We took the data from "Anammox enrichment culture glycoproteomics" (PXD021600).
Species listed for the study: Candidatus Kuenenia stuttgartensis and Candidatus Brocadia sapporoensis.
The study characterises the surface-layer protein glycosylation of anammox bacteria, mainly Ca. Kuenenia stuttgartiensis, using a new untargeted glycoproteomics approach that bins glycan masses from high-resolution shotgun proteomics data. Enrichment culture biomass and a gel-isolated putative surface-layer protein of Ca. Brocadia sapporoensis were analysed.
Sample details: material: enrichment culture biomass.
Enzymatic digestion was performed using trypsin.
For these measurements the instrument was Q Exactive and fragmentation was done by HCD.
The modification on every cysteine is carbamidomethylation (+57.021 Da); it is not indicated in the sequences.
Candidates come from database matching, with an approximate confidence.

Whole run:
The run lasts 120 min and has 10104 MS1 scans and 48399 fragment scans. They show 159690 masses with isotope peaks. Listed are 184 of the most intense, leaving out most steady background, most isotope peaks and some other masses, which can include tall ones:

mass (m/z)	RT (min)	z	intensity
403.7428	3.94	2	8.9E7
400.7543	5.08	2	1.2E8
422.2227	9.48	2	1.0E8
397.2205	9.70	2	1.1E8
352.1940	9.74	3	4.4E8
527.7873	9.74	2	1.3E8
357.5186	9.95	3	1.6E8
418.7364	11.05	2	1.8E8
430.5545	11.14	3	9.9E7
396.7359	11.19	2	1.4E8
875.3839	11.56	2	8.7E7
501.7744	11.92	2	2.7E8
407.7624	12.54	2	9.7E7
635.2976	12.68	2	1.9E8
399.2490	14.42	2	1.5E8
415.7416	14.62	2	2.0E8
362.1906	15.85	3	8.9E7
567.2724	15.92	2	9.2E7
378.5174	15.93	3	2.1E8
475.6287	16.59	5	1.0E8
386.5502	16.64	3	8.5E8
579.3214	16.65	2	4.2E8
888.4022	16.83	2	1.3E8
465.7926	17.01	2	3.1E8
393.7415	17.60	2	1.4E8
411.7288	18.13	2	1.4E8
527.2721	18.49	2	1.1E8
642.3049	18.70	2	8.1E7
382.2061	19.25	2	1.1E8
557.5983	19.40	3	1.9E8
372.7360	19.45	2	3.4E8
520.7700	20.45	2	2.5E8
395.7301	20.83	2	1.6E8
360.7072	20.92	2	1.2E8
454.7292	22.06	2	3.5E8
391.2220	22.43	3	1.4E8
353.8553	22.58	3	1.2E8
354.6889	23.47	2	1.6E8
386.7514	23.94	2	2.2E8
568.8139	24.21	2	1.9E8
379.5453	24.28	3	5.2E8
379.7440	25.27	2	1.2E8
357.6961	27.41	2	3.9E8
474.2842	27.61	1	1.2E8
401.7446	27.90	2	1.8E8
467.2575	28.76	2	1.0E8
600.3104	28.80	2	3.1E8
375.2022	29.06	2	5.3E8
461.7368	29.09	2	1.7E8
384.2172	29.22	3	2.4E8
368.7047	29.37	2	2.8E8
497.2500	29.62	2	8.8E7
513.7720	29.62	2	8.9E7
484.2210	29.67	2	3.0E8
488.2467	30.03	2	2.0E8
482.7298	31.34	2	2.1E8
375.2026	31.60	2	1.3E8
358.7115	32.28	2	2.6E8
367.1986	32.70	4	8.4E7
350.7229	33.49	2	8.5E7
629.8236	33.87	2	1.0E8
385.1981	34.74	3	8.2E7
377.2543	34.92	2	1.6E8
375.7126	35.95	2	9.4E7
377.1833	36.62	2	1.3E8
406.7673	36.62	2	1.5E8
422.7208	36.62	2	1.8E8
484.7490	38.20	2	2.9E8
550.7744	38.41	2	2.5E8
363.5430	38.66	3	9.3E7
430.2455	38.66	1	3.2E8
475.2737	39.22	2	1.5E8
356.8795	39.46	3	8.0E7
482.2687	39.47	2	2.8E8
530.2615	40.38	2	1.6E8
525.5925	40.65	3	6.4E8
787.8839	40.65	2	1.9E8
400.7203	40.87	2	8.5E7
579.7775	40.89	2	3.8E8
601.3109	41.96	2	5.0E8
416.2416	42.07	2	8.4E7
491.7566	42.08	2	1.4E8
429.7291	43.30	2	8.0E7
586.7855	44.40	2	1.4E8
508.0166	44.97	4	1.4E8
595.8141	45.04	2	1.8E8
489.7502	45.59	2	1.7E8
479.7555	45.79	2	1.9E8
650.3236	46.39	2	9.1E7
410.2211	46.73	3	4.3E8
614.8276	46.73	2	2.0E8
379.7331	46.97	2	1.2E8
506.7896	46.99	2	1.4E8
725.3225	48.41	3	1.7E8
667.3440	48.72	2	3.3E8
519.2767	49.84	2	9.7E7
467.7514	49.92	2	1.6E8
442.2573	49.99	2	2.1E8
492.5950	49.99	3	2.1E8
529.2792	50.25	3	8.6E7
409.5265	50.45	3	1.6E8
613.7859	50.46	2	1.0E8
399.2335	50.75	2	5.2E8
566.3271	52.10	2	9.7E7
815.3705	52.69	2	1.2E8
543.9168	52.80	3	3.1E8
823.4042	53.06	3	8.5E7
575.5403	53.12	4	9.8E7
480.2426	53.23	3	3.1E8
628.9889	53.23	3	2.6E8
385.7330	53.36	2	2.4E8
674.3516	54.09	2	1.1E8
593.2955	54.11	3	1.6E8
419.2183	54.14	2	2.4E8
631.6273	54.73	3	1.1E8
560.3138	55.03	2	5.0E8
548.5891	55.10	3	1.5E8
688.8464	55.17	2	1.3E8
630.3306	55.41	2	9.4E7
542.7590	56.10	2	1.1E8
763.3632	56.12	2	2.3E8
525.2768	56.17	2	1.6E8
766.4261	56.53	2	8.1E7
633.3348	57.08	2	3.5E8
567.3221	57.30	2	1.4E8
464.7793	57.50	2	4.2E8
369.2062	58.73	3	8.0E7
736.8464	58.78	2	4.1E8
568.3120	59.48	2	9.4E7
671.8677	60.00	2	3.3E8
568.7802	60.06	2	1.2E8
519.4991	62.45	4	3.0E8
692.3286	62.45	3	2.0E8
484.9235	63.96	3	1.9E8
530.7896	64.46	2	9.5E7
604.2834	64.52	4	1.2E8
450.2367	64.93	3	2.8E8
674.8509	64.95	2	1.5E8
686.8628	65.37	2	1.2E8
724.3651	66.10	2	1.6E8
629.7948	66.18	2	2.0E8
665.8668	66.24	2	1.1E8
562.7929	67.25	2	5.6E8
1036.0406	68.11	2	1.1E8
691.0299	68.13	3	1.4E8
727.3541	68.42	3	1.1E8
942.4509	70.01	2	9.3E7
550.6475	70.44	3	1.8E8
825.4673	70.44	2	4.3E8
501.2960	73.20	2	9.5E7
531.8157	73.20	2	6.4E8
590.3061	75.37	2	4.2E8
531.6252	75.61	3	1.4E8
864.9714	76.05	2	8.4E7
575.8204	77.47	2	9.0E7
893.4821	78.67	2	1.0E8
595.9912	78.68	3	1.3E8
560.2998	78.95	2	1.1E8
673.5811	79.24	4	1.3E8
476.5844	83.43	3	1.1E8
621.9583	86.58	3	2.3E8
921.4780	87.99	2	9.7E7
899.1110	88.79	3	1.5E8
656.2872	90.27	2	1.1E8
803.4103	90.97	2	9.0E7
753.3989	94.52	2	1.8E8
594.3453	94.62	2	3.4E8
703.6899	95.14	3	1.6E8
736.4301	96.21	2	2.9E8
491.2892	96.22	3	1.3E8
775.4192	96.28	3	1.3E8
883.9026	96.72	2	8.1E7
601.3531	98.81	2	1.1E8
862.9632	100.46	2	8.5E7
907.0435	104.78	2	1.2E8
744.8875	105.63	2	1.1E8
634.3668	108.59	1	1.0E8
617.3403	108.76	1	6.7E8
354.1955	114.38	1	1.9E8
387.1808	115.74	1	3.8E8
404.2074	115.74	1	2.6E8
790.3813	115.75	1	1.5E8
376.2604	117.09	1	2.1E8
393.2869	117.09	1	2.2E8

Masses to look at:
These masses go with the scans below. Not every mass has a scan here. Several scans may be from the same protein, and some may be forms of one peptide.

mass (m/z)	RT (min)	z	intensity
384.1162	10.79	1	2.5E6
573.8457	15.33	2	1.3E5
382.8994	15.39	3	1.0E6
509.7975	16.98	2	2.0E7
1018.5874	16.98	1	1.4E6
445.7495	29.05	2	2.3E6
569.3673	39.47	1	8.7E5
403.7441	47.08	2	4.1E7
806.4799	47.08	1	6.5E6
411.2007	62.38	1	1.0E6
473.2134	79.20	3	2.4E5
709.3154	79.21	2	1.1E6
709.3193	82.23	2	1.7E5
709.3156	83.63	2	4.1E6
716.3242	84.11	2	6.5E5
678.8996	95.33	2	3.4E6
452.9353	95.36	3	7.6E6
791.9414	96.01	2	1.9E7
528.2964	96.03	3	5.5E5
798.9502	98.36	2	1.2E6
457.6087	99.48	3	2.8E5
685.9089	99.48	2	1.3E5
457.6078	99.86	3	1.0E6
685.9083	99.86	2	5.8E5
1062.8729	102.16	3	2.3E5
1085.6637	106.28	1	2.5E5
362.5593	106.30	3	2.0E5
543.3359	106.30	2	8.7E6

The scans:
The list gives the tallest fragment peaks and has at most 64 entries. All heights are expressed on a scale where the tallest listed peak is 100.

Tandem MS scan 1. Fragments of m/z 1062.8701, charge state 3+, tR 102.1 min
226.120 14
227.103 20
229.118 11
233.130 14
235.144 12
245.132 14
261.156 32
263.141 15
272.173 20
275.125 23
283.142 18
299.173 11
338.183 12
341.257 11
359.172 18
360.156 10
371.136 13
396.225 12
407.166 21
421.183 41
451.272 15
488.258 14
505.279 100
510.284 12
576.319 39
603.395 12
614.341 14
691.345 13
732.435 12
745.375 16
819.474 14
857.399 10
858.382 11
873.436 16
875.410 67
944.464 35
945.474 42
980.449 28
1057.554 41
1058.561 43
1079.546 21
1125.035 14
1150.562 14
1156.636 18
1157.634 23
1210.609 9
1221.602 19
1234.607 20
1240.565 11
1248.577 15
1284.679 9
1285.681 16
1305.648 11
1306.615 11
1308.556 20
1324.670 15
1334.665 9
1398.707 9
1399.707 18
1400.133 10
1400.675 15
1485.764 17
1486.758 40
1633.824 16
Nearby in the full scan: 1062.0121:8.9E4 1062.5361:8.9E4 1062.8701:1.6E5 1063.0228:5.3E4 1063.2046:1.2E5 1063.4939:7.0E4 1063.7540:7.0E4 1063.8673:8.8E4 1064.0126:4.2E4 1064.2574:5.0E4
Best candidate: KIVYVESPYM(+15.99)NWGVGQLAAVSWDAPFNK via the M+1 peak, high, 85%; else none of these, very low, 15%
Protein: Hydrazine synthase subunit alpha (kuste2861, Q1Q0T2, Kuenenia stuttgartiensis)
Peak identities:
  261.156 y2
  299.173 GQL internal
  341.257 b3
  359.172 PFN internal
  488.258 y4-NH3
  505.279 y4
  576.319 y5
  603.395 b5
  691.345 y6
  732.435 b6
  819.474 b7
  1305.648 b23^2+
  1485.764 y14-H2O
  1486.758 y14-NH3

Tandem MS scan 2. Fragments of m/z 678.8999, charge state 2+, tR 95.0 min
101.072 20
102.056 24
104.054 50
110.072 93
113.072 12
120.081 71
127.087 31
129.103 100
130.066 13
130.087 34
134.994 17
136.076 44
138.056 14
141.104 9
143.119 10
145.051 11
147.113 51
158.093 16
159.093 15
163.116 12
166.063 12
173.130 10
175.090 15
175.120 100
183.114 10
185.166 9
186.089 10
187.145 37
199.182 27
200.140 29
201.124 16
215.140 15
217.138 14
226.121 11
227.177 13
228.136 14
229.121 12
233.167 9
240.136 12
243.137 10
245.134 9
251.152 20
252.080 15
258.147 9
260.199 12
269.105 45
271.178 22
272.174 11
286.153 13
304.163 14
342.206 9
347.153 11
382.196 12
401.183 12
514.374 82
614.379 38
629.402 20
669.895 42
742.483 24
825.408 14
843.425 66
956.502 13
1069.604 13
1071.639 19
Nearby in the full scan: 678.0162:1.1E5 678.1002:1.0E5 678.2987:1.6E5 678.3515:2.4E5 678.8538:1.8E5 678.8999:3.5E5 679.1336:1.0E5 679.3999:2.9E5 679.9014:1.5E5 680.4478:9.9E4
Best candidate: ERDTLLDLILR, very high, 99%
Protein: RidA family protein (KsCSTR_11150, Q1PYJ8, Kuenenia stuttgartiensis)
Peak identities:
  102.056 a1
  158.093 y1-NH3
  175.120 y1
  271.178 y2-NH3
  286.153 b2
  342.206 LLD internal
  401.183 b3
  514.374 y4
  614.379 y10^2+
  629.402 y5
  669.895 precursor-H2O^2+
  742.483 y6
  825.408 b7-H2O
  843.425 b7
  956.502 b8
  1069.604 b9
  1071.639 y9

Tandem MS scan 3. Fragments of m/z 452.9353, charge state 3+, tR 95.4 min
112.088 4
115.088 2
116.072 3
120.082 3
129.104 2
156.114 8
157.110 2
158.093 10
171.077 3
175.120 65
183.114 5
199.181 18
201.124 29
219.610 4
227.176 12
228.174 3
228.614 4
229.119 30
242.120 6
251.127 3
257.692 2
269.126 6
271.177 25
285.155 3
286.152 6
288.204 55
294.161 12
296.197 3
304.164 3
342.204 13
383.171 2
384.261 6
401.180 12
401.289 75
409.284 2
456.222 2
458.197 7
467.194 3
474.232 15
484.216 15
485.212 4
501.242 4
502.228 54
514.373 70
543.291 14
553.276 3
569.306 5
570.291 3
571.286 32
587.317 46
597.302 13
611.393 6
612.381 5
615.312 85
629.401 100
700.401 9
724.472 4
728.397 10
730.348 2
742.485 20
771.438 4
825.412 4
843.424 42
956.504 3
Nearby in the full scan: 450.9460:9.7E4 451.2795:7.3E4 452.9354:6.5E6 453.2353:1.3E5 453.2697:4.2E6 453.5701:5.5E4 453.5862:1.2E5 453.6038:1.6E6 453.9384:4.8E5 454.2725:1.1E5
Same neutral mass as scan 2, in a different charge state and at about the same time. Shared peaks include scan 2's b2, b3, b7, b8, y1, y4, y5 and y6.
Best candidate: ERDTLLDLILR, very high, 99%
Protein: RidA family protein (KsCSTR_11150, Q1PYJ8, Kuenenia stuttgartiensis)
Peak identities:
  112.088 R-NH3 immonium
  157.110 y1-H2O
  158.093 y1-NH3
  175.120 y1
  199.181 LL-CO internal
  201.124 LD-CO internal
  227.176 LL internal
  229.119 LD internal
  257.692 y4^2+
  269.126 b2-NH3
  271.177 y2-NH3
  286.152 b2
  288.204 y2
  342.204 LLD internal
  383.171 b3-H2O
  384.261 y3-NH3
  401.180 b3
  401.289 y3
  474.232 a4
  484.216 b4-H2O
  502.228 b4
  514.373 y4
  587.317 a5
  597.302 b5-H2O
  611.393 y5-H2O
  615.312 b5
  629.401 y5
  700.401 a6
  724.472 y6-H2O
  728.397 b6
  742.485 y6
  825.412 b7-H2O
  843.424 b7
  956.504 b8

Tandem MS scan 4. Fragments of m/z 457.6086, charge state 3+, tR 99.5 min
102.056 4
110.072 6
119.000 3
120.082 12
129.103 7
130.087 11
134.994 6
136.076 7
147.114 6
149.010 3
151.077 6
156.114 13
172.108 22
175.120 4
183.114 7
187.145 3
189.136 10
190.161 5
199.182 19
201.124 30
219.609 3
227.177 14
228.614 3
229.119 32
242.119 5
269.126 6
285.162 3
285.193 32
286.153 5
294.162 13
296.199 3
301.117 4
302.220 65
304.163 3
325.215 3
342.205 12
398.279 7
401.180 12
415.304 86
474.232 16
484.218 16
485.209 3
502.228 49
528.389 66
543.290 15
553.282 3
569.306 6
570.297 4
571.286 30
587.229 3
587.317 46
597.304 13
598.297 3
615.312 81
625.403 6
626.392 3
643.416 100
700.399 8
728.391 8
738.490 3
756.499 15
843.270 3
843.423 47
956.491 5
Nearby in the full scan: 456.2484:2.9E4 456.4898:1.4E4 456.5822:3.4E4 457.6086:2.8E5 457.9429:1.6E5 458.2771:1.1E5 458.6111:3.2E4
Compared with scan 2, the neutral mass is about 14.02 Da heavier. Shared peaks include that scan's b2, b3 and b7. Shifted by that mass: scan 2's y1 to 189.136, y4 to 528.389, y5 to 643.416, y6 to 756.499.
Best candidate: ERDTLLDLILR(+14.02), high, 90%
Protein: RidA family protein (KsCSTR_11150, Q1PYJ8, Kuenenia stuttgartiensis)
Peak identities:
  102.056 a1
  172.108 y1-NH3
  189.136 y1
  199.182 LL-CO internal
  201.124 LD-CO internal
  227.177 LL internal
  229.119 LD internal
  269.126 b2-NH3
  285.193 y2-NH3
  286.153 b2
  302.220 y2
  342.205 LLD internal
  398.279 y3-NH3
  401.180 b3
  415.304 y3
  474.232 a4
  484.218 b4-H2O
  502.228 b4
  528.389 y4
  587.317 a5
  597.304 b5-H2O
  615.312 b5
  625.403 y5-H2O
  626.392 y5-NH3
  643.416 y5
  700.399 a6
  728.391 b6
  738.490 y6-H2O
  756.499 y6
  843.423 b7

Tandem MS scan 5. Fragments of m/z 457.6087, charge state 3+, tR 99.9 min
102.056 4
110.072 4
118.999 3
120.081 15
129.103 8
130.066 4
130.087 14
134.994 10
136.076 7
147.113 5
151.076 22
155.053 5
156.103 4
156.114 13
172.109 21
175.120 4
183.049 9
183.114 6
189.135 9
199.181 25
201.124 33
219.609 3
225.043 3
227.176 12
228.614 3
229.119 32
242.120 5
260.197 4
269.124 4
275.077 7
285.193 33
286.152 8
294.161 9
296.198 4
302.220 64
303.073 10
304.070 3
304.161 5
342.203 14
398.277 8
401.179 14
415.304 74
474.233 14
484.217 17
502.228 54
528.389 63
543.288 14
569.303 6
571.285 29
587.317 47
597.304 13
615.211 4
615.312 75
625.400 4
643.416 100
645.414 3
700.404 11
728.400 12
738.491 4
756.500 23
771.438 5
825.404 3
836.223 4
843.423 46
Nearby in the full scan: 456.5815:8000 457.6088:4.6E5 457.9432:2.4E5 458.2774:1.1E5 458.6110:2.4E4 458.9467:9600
The same precursor as scan 4 and at about the same time. The peaks in common include that scan's b6, b7, y1, y2, y3, y4, y5 and y6.
Best candidate: ERDTLLDLILR(+14.02), high, 90%
Protein: RidA family protein (KsCSTR_11150, Q1PYJ8, Kuenenia stuttgartiensis)
Peak identities:
  102.056 a1
  172.109 y1-NH3
  189.135 y1
  199.181 LL-CO internal
  201.124 LD-CO internal
  227.176 LL internal
  229.119 LD internal
  269.124 b2-NH3
  285.193 y2-NH3
  286.152 b2
  302.220 y2
  342.203 LLD internal
  398.277 y3-NH3
  401.179 b3
  415.304 y3
  474.233 a4
  484.217 b4-H2O
  502.228 b4
  528.389 y4
  587.317 a5
  597.304 b5-H2O
  615.312 b5
  625.400 y5-H2O
  643.416 y5
  700.404 a6
  728.400 b6
  738.491 y6-H2O
  756.500 y6
  843.423 b7

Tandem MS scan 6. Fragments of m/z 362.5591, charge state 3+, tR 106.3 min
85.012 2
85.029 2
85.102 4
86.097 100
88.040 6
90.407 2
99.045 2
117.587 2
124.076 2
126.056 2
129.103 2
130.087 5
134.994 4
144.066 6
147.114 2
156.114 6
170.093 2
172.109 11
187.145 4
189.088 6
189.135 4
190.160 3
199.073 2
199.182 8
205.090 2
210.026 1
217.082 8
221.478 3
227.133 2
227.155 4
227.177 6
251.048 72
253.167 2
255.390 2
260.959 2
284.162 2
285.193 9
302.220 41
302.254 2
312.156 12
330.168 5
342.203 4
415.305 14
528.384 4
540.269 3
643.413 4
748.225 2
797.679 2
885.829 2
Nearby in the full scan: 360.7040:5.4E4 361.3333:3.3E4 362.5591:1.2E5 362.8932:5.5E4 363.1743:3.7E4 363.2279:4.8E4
Relative to scan 4, this peptide measures about 285.15 Da lighter. Shared peaks include scan 4's y1, y2, y3, y4 and y5. Moved by the same mass: that scan's b4 to 217.082 (b2 here), b5 to 330.168 (b3 here).
Best candidate: DTLLDLILR(+14.02), high, 90%
Protein: RidA family protein (KsCSTR_11150, Q1PYJ8, Kuenenia stuttgartiensis)
Peak identities:
  86.097 L/I immonium
  88.040 a1
  172.109 y1-NH3
  189.088 a2
  189.135 y1
  199.073 b2-H2O
  199.182 LL-CO internal
  217.082 b2
  227.177 LL internal
  285.193 y2-NH3
  302.220 y2
  312.156 b3-H2O
  330.168 b3
  342.203 LLD internal
  415.305 y3
  528.384 y4
  540.269 b5-H2O
  643.413 y5

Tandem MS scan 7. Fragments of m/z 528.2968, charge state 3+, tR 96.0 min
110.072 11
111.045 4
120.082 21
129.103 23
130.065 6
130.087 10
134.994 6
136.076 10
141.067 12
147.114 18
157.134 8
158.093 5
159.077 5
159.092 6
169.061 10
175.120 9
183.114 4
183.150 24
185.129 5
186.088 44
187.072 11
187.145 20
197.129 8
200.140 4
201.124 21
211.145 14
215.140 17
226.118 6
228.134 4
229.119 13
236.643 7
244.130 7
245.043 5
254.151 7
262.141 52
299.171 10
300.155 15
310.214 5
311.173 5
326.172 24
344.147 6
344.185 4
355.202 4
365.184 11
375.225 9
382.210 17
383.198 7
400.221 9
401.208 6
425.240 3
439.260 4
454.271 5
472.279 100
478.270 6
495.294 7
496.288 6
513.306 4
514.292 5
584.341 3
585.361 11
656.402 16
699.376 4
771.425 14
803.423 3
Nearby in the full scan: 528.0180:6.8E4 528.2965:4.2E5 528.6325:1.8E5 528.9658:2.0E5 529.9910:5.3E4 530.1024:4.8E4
Best candidate: ANLTLADLDALPIDK, very high, 99%
Protein: RidA family protein (KsCSTR_11150, Q1PYJ8, Kuenenia stuttgartiensis)
Peak identities:
  129.103 y1-H2O
  130.087 y1-NH3
  147.114 y1
  157.134 LA-CO internal
  158.093 a2
  159.077 AD-CO internal
  169.061 b2-NH3
  183.150 LP-CO internal
  185.129 LA internal
  186.088 b2
  187.072 AD internal
  187.145 LT-CO internal
  197.129 LT-H2O internal
  200.140 NL-CO internal
  201.124 DL-CO internal
  211.145 LP internal
  215.140 LT internal
  228.134 NL internal
  229.119 DL internal
  236.643 y4^2+
  244.130 y2-H2O
  262.141 y2
  299.171 b3
  300.155 LAD internal
  326.172 PID internal
  344.147 DLD internal
  375.225 y3
  382.210 b4-H2O
  383.198 b4-NH3
  400.221 b4
  439.260 LPID internal
  454.271 y4-H2O
  472.279 y4
  495.294 b5-H2O
  513.306 b5
  584.341 b6
  585.361 y5
  656.402 y6
  699.376 b7
  771.425 y7

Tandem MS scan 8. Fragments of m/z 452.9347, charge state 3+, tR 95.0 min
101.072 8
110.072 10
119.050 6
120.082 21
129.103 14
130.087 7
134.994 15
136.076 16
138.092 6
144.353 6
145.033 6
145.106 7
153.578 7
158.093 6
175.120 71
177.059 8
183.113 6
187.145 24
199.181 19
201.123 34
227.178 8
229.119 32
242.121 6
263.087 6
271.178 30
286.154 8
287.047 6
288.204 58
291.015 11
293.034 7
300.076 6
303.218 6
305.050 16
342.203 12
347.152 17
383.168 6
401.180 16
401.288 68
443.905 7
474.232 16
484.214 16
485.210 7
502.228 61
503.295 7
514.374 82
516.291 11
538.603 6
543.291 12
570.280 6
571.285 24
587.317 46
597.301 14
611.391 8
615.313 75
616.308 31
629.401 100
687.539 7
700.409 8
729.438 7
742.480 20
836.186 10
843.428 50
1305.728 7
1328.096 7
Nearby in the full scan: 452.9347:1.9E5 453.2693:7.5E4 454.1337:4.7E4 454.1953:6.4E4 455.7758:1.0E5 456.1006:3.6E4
The same precursor as scan 3 and at about the same time. Recurring here: that scan's b5, b7, y1, y2, y3, y4, y5 and y6.
Best candidate: ERDTLLDLILR, very high, 99%
Protein: RidA family protein (KsCSTR_11150, Q1PYJ8, Kuenenia stuttgartiensis)
Peak identities:
  158.093 y1-NH3
  175.120 y1
  199.181 LL-CO internal
  201.123 LD-CO internal
  227.178 LL internal
  229.119 LD internal
  271.178 y2-NH3
  286.154 b2
  288.204 y2
  342.203 LLD internal
  383.168 b3-H2O
  401.180 b3
  401.288 y3
  474.232 a4
  484.214 b4-H2O
  502.228 b4
  514.374 y4
  587.317 a5
  597.301 b5-H2O
  611.391 y5-H2O
  615.313 b5
  629.401 y5
  742.480 y6
  843.428 b7

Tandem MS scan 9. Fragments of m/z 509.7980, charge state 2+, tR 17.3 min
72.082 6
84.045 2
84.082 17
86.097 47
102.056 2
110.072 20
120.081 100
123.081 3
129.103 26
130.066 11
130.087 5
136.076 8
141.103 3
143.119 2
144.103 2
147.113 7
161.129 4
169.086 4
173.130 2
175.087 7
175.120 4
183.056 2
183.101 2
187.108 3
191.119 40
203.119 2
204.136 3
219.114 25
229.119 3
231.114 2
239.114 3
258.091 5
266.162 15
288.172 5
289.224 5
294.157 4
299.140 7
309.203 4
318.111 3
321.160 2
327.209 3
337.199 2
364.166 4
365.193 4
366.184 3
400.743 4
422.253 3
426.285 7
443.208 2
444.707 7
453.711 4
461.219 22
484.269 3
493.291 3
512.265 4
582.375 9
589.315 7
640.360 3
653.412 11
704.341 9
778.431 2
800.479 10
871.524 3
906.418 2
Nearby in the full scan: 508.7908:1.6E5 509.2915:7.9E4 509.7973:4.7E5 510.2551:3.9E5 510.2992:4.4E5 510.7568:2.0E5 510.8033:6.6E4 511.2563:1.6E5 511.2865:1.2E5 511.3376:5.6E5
Best candidate: FAFAGIHKK, very high, 99%
Protein: Hydrazine synthase alpha subunit middle domain-containing protein (BIY37_13110, A0A1V6LWQ0, Candidatus Brocadia)
Peak identities:
  84.082 K-NH3 immonium
  86.097 L/I immonium
  110.072 H immonium
  120.081 F immonium
  129.103 y1-H2O
  130.087 y1-NH3
  147.113 y1
  191.119 a2
  219.114 b2
  266.162 HK internal
  327.209 y6^2+
  366.184 b3
  400.743 y7^2+
  582.375 y5
  589.315 b6-H2O
  653.412 y6
  800.479 y7
  871.524 y8

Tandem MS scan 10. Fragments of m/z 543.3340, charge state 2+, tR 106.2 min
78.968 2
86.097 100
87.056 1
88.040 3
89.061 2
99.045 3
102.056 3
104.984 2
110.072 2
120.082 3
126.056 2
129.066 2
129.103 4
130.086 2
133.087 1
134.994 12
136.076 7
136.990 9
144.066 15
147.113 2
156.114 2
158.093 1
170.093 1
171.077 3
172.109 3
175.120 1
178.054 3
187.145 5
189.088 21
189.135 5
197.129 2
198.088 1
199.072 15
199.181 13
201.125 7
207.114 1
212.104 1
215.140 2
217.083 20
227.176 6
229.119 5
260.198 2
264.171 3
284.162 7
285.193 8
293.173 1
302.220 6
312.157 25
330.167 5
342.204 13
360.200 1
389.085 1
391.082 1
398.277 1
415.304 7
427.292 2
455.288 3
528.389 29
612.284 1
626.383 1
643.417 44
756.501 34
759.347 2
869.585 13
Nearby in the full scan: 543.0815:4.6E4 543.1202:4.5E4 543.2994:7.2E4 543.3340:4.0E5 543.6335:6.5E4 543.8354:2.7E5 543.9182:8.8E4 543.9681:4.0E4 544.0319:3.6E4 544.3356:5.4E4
The same neutral mass as scan 6, in a different charge state and at about the same time. The peaks in common include that scan's b2, b3, y1, y2, y3, y4 and y5.
Best candidate: DTLLDLILR(+14.02), high, 90%
Protein: RidA family protein (KsCSTR_11150, Q1PYJ8, Kuenenia stuttgartiensis)
Peak identities:
  86.097 L/I immonium
  88.040 a1
  172.109 y1-NH3
  187.145 TL-CO internal
  189.088 a2
  189.135 y1
  197.129 TL-H2O internal
  199.072 b2-H2O
  199.181 LL-CO internal
  201.125 LD-CO internal
  215.140 TL internal
  217.083 b2
  227.176 LL internal
  229.119 LD internal
  285.193 y2-NH3
  302.220 y2
  312.157 b3-H2O
  330.167 b3
  342.204 LLD internal
  398.277 y3-NH3
  415.304 y3
  455.288 LLDL internal
  528.389 y4
  643.417 y5
  756.501 y6
  869.585 y7

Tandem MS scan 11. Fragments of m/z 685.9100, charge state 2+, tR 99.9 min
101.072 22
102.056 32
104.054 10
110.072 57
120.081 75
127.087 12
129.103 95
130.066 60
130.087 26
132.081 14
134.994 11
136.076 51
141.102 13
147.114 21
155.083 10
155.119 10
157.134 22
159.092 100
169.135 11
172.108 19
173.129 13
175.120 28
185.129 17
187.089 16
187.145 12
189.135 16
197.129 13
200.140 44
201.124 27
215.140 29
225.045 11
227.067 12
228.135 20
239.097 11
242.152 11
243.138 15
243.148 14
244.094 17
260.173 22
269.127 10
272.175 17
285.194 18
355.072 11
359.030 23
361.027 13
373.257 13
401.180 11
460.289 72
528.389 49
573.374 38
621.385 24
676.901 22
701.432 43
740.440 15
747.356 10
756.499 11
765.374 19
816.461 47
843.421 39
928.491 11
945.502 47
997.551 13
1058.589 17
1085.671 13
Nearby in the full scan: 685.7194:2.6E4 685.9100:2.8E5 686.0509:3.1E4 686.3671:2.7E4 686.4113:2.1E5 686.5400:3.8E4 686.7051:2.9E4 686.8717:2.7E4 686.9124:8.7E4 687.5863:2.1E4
The same neutral mass as scan 5, in a different charge state and at about the same time. Recurring here: scan 5's b3, b7, y1, y4 and y6.
Best candidate: ERDTLLDLILR(+14.02), high, 90%
Protein: RidA family protein (KsCSTR_11150, Q1PYJ8, Kuenenia stuttgartiensis)
Peak identities:
  102.056 a1
  172.108 y1-NH3
  189.135 y1
  269.127 b2-NH3
  285.194 y2-NH3
  401.180 b3
  528.389 y4
  621.385 y10^2+
  676.901 precursor-H2O^2+
  756.499 y6
  843.421 b7
  1085.671 y9

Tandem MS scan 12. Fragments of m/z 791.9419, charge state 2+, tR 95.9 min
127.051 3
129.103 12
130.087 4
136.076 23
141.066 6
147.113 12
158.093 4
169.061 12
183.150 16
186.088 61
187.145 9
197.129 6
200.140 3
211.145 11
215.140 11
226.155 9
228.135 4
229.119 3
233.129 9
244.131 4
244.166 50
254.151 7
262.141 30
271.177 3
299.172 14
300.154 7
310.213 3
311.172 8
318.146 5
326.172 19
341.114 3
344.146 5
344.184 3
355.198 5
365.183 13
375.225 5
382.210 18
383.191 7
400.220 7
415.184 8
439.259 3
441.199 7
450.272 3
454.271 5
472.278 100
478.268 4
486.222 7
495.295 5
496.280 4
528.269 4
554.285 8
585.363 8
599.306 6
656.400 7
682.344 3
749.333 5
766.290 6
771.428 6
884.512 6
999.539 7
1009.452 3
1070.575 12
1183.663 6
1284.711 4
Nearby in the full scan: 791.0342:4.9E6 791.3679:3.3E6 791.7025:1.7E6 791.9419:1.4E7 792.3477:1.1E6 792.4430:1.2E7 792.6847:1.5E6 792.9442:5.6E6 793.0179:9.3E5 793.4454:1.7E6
Same neutral mass as scan 7, in a different charge state and at about the same time. The peaks in common include scan 7's b4, y1, y2, y3, y4, y5, y6 and y7.
Best candidate: ANLTLADLDALPIDK, very high, 99%
Protein: RidA family protein (KsCSTR_11150, Q1PYJ8, Kuenenia stuttgartiensis)
Peak identities:
  129.103 y1-H2O
  130.087 y1-NH3
  147.113 y1
  158.093 a2
  169.061 b2-NH3
  183.150 LP-CO internal
  186.088 b2
  187.145 LT-CO internal
  197.129 LT-H2O internal
  200.140 NL-CO internal
  211.145 LP internal
  215.140 LT internal
  228.135 NL internal
  229.119 DL internal
  244.131 y2-H2O
  262.141 y2
  271.177 a3
  299.172 b3
  300.154 LAD internal
  326.172 PID internal
  344.146 DLD internal
  375.225 y3
  382.210 b4-H2O
  383.191 b4-NH3
  400.220 b4
  415.184 ADLD internal
  439.259 LPID internal
  454.271 y4-H2O
  472.278 y4
  495.295 b5-H2O
  496.280 b5-NH3
  585.363 y5
  656.400 y6
  682.344 b7-NH3
  771.428 y7
  884.512 y8
  999.539 y9
  1070.575 y10
  1183.663 y11
  1284.711 y12

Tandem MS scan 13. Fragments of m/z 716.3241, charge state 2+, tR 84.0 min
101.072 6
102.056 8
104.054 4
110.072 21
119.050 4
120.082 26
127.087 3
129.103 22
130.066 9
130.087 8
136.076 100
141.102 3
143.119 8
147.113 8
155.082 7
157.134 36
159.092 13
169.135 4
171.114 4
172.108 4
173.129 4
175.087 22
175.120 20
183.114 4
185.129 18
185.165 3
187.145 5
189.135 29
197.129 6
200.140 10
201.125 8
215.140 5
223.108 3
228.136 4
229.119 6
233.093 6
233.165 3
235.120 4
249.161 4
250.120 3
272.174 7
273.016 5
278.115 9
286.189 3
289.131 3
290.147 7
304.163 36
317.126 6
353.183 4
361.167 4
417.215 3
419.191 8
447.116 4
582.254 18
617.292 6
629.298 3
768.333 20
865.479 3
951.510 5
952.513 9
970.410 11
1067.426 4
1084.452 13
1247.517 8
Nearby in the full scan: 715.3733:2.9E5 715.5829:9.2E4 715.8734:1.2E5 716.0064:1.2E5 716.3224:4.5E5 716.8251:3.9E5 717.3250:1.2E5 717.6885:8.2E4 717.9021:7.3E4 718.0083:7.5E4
Best candidate: SLYNWWYDDR(+14.02), moderate, 70%; else SLYNWWYDD(+14.02)R, very low, 20%; else none of these, very low, 10%
Protein: Hydrazine synthase alpha subunit middle domain-containing protein (BIY37_13110, A0A1V6LWQ0, Candidatus Brocadia)
Peak identities for the leading candidate:
  136.076 Y immonium
  159.092 W immonium
  172.108 y1-NH3
  173.129 a2
  183.114 b2-H2O
  189.135 y1
  201.125 b2
  304.163 y2
  419.191 y3
  582.254 y4
  768.333 y5

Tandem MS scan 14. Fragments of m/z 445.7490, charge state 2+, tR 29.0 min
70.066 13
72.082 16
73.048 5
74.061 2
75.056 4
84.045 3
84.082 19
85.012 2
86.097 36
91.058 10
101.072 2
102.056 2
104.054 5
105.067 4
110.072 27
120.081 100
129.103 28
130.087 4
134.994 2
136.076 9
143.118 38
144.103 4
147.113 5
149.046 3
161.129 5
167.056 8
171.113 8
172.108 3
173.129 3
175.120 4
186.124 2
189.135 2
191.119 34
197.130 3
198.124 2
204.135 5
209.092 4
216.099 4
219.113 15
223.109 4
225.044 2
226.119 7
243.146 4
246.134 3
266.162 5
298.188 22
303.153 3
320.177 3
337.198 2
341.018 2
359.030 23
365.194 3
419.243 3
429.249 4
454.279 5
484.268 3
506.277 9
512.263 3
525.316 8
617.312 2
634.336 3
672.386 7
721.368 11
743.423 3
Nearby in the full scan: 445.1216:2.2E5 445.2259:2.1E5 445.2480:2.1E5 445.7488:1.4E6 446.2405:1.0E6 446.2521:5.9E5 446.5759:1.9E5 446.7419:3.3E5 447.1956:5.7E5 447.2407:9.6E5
Relative to scan 9, this peptide measures about 128.10 Da lighter. Recurring here: that scan's b2 and y1. Moved by the same mass: scan 9's y5 to 454.279 (y4 here), y6 to 525.316 (y5 here), y7 to 672.386 (y6 here), y8 to 743.423 (y7 here).
Best candidate: FAFAGIHK, very high, 99%
Protein: Hydrazine synthase alpha subunit middle domain-containing protein (BIY37_13110, A0A1V6LWQ0, Candidatus Brocadia)
Peak identities:
  84.082 K-NH3 immonium
  86.097 L/I immonium
  110.072 H immonium
  120.081 F immonium
  129.103 y1-H2O
  130.087 y1-NH3
  143.118 GI-CO internal
  147.113 y1
  171.113 GI internal
  191.119 a2
  219.113 b2
  266.162 y2-H2O
  454.279 y4
  525.316 y5
  672.386 y6
  743.423 y7

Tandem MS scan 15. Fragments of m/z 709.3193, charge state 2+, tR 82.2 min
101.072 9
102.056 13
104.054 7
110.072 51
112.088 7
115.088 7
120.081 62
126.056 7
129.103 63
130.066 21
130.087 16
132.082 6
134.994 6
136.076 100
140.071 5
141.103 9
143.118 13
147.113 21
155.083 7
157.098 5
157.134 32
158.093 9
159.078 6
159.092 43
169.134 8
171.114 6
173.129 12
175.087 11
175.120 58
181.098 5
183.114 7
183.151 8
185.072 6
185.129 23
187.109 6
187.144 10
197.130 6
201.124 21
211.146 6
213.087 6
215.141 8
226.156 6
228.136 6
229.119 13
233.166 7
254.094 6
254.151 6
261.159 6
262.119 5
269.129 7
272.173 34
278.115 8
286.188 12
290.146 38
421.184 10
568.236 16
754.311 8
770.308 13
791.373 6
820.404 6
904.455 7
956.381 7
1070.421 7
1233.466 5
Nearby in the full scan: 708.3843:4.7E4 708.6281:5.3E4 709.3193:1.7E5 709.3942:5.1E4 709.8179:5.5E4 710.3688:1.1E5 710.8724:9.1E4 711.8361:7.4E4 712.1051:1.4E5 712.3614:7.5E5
Best candidate: SLYNWWYDDR, low, 60%; else none of these, low, 40%
Protein: Hydrazine synthase alpha subunit middle domain-containing protein (BIY37_13110, A0A1V6LWQ0, Candidatus Brocadia), if the peptide is right
Peak identities:
  112.088 R-NH3 immonium
  136.076 Y immonium
  158.093 y1-NH3
  159.092 W immonium
  173.129 a2
  175.120 y1
  183.114 b2-H2O
  201.124 b2
  290.146 y2
  568.236 y4
  754.311 y5

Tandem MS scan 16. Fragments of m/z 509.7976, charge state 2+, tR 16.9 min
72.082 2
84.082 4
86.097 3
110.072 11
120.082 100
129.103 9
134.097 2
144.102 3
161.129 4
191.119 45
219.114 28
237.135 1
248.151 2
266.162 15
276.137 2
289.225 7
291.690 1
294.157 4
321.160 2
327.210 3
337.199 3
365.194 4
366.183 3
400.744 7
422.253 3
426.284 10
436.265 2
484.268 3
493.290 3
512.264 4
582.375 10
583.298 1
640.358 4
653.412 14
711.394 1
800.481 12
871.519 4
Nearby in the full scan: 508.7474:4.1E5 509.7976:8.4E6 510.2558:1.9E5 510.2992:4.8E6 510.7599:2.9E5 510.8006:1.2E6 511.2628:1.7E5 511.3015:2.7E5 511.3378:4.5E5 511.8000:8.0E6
Same precursor as scan 9 and at about the same time. Shared peaks include scan 9's b2, b3, y5, y6, y6^2+, y7, y7^2+ and y8.
Best candidate: FAFAGIHKK, very high, 99%
Protein: Hydrazine synthase alpha subunit middle domain-containing protein (BIY37_13110, A0A1V6LWQ0, Candidatus Brocadia)
Peak identities:
  84.082 K-NH3 immonium
  86.097 L/I immonium
  110.072 H immonium
  120.082 F immonium
  129.103 y1-H2O
  191.119 a2
  219.114 b2
  266.162 HK internal
  276.137 FAG internal
  291.690 y5^2+
  327.210 y6^2+
  366.183 b3
  400.744 y7^2+
  436.265 y8^2+
  582.375 y5
  653.412 y6
  800.481 y7
  871.519 y8

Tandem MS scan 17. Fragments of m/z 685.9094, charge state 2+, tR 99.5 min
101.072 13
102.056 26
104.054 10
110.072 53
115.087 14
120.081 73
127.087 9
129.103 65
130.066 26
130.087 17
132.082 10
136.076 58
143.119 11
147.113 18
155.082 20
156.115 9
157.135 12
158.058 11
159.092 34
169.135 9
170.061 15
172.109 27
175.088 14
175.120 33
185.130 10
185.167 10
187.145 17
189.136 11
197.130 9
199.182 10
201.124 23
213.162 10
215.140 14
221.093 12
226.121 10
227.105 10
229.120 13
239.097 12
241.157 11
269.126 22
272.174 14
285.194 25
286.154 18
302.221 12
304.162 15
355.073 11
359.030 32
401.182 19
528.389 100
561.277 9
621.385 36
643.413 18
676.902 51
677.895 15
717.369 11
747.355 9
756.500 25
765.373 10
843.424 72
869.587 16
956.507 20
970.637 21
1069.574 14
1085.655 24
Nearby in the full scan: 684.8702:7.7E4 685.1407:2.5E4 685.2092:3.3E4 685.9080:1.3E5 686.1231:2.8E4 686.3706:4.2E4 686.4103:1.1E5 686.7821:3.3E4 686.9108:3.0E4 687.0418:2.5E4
Same neutral mass as scan 5, at another charge and at about the same time. The peaks in common include that scan's b2, b3, b7, y1, y2, y4, y5 and y6.
Best candidate: ERDTLLDLILR(+14.02), high, 90%
Protein: RidA family protein (KsCSTR_11150, Q1PYJ8, Kuenenia stuttgartiensis)
Peak identities:
  102.056 a1
  172.109 y1-NH3
  187.145 TL-CO internal
  189.136 y1
  197.130 TL-H2O internal
  201.124 LD-CO internal
  215.140 TL internal
  229.120 LD internal
  269.126 b2-NH3
  285.194 y2-NH3
  286.154 b2
  302.221 y2
  401.182 b3
  528.389 y4
  621.385 y10^2+
  643.413 y5
  676.902 precursor-H2O^2+
  756.500 y6
  843.424 b7
  869.587 y7
  956.507 b8
  970.637 y8
  1069.574 b9
  1085.655 y9

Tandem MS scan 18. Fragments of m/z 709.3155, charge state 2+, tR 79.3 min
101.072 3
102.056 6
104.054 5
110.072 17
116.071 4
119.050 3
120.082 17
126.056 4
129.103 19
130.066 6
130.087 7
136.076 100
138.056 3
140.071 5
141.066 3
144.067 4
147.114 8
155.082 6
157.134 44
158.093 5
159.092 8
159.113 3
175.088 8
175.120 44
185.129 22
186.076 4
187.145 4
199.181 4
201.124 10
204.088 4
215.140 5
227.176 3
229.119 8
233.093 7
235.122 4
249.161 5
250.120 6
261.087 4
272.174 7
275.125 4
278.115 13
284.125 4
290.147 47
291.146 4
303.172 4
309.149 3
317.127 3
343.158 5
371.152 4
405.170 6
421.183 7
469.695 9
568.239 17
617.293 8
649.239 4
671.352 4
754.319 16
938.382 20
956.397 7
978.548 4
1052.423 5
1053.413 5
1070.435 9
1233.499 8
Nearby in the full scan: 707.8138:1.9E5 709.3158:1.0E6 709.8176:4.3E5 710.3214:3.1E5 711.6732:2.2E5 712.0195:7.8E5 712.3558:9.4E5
Best candidate: SLYNWWYDDR, high, 85%; else none of these, very low, 15%
Protein: Hydrazine synthase alpha subunit middle domain-containing protein (BIY37_13110, A0A1V6LWQ0, Candidatus Brocadia)
Peak identities:
  136.076 Y immonium
  158.093 y1-NH3
  159.092 W immonium
  175.120 y1
  201.124 b2
  290.147 y2
  568.239 y4
  754.319 y5

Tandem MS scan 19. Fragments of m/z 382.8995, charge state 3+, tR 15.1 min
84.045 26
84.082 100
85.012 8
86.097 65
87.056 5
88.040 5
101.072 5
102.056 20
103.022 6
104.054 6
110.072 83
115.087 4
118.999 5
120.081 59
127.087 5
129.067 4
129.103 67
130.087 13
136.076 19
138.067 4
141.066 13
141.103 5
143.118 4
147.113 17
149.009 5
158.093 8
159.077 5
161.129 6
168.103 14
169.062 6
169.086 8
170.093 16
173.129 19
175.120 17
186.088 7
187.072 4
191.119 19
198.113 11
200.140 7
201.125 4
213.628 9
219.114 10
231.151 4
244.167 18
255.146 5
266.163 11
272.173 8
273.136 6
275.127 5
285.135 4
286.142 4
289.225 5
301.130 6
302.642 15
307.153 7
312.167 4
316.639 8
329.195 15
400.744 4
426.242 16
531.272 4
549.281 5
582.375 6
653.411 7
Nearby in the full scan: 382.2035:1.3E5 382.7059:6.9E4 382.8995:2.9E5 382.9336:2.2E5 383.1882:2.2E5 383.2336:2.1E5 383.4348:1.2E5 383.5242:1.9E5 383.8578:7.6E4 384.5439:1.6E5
Compared with scan 9, this peptide measures about 128.10 Da heavier. The peaks in common include that scan's y1, y5, y6 and y7^2+.
Best candidate: KFAFAGIHKK, high, 90%
Protein: Hydrazine synthase alpha subunit middle domain-containing protein (BIY37_13110, A0A1V6LWQ0, Candidatus Brocadia)
Peak identities:
  84.082 K-NH3 immonium
  86.097 L/I immonium
  110.072 H immonium
  120.081 F immonium
  129.103 y1-H2O
  130.087 y1-NH3
  147.113 y1
  329.195 b3-H2O
  400.744 y7^2+
  582.375 y5
  653.411 y6

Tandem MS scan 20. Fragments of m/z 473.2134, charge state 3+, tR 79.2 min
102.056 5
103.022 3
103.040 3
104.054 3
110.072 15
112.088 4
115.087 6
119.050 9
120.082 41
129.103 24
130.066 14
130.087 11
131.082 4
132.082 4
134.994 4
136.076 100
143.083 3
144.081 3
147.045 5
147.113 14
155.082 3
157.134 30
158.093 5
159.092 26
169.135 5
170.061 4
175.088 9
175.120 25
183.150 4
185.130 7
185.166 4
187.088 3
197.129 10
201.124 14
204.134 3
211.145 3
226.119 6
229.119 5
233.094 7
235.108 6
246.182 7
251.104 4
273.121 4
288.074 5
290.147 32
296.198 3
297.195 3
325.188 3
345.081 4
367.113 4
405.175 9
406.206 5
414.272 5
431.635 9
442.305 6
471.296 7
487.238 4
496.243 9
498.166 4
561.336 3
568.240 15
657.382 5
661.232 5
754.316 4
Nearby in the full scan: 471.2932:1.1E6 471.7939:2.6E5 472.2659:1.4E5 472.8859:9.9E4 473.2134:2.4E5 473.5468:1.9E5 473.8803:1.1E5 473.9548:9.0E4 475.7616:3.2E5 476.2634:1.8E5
The same neutral mass as scan 18, at another charge and at about the same time. The peaks in common include that scan's b2, y1, y2, y4 and y5.
Best candidate: SLYNWWYDDR, high, 95%
Protein: Hydrazine synthase alpha subunit middle domain-containing protein (BIY37_13110, A0A1V6LWQ0, Candidatus Brocadia)
Peak identities:
  112.088 R-NH3 immonium
  136.076 Y immonium
  158.093 y1-NH3
  159.092 W immonium
  175.120 y1
  201.124 b2
  273.121 y2-NH3
  290.147 y2
  405.175 y3
  568.240 y4
  754.316 y5

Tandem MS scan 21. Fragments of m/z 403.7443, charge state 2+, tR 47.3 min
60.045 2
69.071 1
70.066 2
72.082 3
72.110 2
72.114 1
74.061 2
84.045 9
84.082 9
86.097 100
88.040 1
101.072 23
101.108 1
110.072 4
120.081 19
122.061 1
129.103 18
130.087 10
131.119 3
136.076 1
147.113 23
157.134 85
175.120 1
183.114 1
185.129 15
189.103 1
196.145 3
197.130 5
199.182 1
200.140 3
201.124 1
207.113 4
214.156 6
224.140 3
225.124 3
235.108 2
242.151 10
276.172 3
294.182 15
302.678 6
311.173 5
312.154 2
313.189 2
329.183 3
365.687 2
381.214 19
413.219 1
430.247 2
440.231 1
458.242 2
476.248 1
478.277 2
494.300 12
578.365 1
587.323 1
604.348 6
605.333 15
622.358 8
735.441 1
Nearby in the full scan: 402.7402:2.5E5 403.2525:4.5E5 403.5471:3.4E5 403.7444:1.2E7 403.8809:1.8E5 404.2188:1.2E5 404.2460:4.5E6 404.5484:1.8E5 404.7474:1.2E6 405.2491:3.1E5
Best candidate: ALQLSFK, very high, 99%
Protein: RidA family protein (KsCSTR_11150, Q1PYJ8, Kuenenia stuttgartiensis)
Peak identities:
  60.045 S immonium
  84.045 Q-NH3 immonium
  84.082 K-NH3 immonium
  86.097 L/I immonium
  101.072 Q immonium
  101.108 K immonium
  120.081 F immonium
  129.103 y1-H2O
  130.087 y1-NH3
  147.113 y1
  157.134 a2
  183.114 LS-H2O internal
  185.129 b2
  201.124 LS internal
  207.113 SF-CO internal
  214.156 LQ-CO internal
  235.108 SF internal
  242.151 LQ internal
  276.172 y2-H2O
  294.182 y2
  302.678 y5-H2O^2+
  311.173 QLS-H2O internal
  313.189 b3
  329.183 QLS internal
  381.214 y3
  494.300 y4
  604.348 y5-H2O
  605.333 y5-NH3
  622.358 y5
  735.441 y6

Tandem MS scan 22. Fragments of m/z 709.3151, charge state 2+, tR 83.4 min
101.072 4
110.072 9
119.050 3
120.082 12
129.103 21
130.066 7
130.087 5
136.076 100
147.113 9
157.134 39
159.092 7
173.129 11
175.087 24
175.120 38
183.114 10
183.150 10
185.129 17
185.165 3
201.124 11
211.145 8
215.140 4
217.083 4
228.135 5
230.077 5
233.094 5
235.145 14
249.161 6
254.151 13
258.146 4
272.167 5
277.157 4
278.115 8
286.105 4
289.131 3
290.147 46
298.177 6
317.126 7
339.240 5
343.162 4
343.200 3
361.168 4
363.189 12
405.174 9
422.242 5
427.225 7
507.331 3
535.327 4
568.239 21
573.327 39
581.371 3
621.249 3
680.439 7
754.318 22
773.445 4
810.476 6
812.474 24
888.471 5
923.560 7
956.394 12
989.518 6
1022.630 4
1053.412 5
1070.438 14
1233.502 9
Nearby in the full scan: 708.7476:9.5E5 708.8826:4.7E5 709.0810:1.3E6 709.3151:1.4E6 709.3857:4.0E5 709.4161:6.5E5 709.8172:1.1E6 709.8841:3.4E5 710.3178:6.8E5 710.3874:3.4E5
Same precursor as scan 18, but 4 min later. The peaks in common include scan 18's b2, y1, y2, y4 and y5.
Best candidate: SLYNWWYDDR, high, 90%
Protein: Hydrazine synthase alpha subunit middle domain-containing protein (BIY37_13110, A0A1V6LWQ0, Candidatus Brocadia)
Peak identities:
  136.076 Y immonium
  159.092 W immonium
  173.129 a2
  175.120 y1
  183.114 b2-H2O
  201.124 b2
  290.147 y2
  405.174 y3
  568.239 y4
  754.318 y5
Apparently also in the isolation window: LSAAPIKEIVITDSIPLSEK/3 at m/z 708.75, with y1 147.113, b4 343.200, y3 363.189, y5 573.327, y7 773.445, b8 810.476, y8 888.471, b9 923.560, y9 989.518, b10 1022.630

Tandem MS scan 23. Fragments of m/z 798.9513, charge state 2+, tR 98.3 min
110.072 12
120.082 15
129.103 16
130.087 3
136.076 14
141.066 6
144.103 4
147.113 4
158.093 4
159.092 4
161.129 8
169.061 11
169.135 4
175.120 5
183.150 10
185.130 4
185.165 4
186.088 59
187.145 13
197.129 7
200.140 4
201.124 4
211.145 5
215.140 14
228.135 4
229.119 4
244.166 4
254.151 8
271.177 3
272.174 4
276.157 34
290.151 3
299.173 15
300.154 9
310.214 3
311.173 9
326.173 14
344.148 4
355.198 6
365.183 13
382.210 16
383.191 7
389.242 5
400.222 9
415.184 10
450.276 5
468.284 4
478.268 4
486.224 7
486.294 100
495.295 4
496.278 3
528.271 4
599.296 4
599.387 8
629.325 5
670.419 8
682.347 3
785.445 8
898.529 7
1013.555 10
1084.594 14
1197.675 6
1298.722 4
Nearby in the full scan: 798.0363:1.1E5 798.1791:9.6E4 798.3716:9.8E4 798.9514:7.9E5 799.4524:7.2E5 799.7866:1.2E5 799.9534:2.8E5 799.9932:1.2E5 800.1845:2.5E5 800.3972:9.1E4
Best candidate: no reliable match

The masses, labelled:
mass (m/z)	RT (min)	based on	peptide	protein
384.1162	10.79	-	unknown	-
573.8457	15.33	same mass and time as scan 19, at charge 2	KFAFAGIHKK	Hydrazine synthase alpha subunit middle domain-containing protein (A0A1V6LWQ0)
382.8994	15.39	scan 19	KFAFAGIHKK	Hydrazine synthase alpha subunit middle domain-containing protein (A0A1V6LWQ0)
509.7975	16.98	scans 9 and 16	FAFAGIHKK	Hydrazine synthase alpha subunit middle domain-containing protein (A0A1V6LWQ0)
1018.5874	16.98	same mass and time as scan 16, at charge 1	FAFAGIHKK	Hydrazine synthase alpha subunit middle domain-containing protein (A0A1V6LWQ0)
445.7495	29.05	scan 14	FAFAGIHK	Hydrazine synthase alpha subunit middle domain-containing protein (A0A1V6LWQ0)
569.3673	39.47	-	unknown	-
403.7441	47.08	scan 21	ALQLSFK	RidA family protein (Q1PYJ8)
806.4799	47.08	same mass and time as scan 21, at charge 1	ALQLSFK	RidA family protein (Q1PYJ8)
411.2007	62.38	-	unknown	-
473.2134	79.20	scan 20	SLYNWWYDDR	Hydrazine synthase alpha subunit middle domain-containing protein (A0A1V6LWQ0)
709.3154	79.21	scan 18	SLYNWWYDDR	Hydrazine synthase alpha subunit middle domain-containing protein (A0A1V6LWQ0)
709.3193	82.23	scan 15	SLYNWWYDDR (uncertain)	Hydrazine synthase alpha subunit middle domain-containing protein (A0A1V6LWQ0), if the peptide is right
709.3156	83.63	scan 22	SLYNWWYDDR	Hydrazine synthase alpha subunit middle domain-containing protein (A0A1V6LWQ0)
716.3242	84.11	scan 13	SLYNWWYDDR(+14.02) (site uncertain)	Hydrazine synthase alpha subunit middle domain-containing protein (A0A1V6LWQ0)
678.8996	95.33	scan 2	ERDTLLDLILR	RidA family protein (Q1PYJ8)
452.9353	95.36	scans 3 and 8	ERDTLLDLILR	RidA family protein (Q1PYJ8)
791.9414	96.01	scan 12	ANLTLADLDALPIDK	RidA family protein (Q1PYJ8)
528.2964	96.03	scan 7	ANLTLADLDALPIDK	RidA family protein (Q1PYJ8)
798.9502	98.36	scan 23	unknown	-
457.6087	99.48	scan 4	ERDTLLDLILR(+14.02)	RidA family protein (Q1PYJ8)
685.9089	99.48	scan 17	ERDTLLDLILR(+14.02)	RidA family protein (Q1PYJ8)
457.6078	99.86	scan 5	ERDTLLDLILR(+14.02)	RidA family protein (Q1PYJ8)
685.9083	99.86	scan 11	ERDTLLDLILR(+14.02)	RidA family protein (Q1PYJ8)
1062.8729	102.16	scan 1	KIVYVESPYM(+15.99)NWGVGQLAAVSWDAPFNK via the M+1 peak	kuste2861
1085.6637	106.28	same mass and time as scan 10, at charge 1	DTLLDLILR(+14.02)	RidA family protein (Q1PYJ8)
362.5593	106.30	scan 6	DTLLDLILR(+14.02)	RidA family protein (Q1PYJ8)
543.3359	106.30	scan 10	DTLLDLILR(+14.02)	RidA family protein (Q1PYJ8)

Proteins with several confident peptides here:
- Scans 2, 3, 4, 5, 6, 7, 8, 10, 11, 12, 17 and 21: 4 peptides of RidA family protein (KsCSTR_11150, Q1PYJ8, Kuenenia stuttgartiensis). These scans cover residues 2-34 of its 170 residues.
- Scans 9, 13, 14, 16, 18, 19, 20 and 22: 4 peptides of Hydrazine synthase alpha subunit middle domain-containing protein (BIY37_13110, A0A1V6LWQ0, Candidatus Brocadia). These scans cover residues 118-127 and 604-613 of its 810 residues. Scan 15 may belong here too.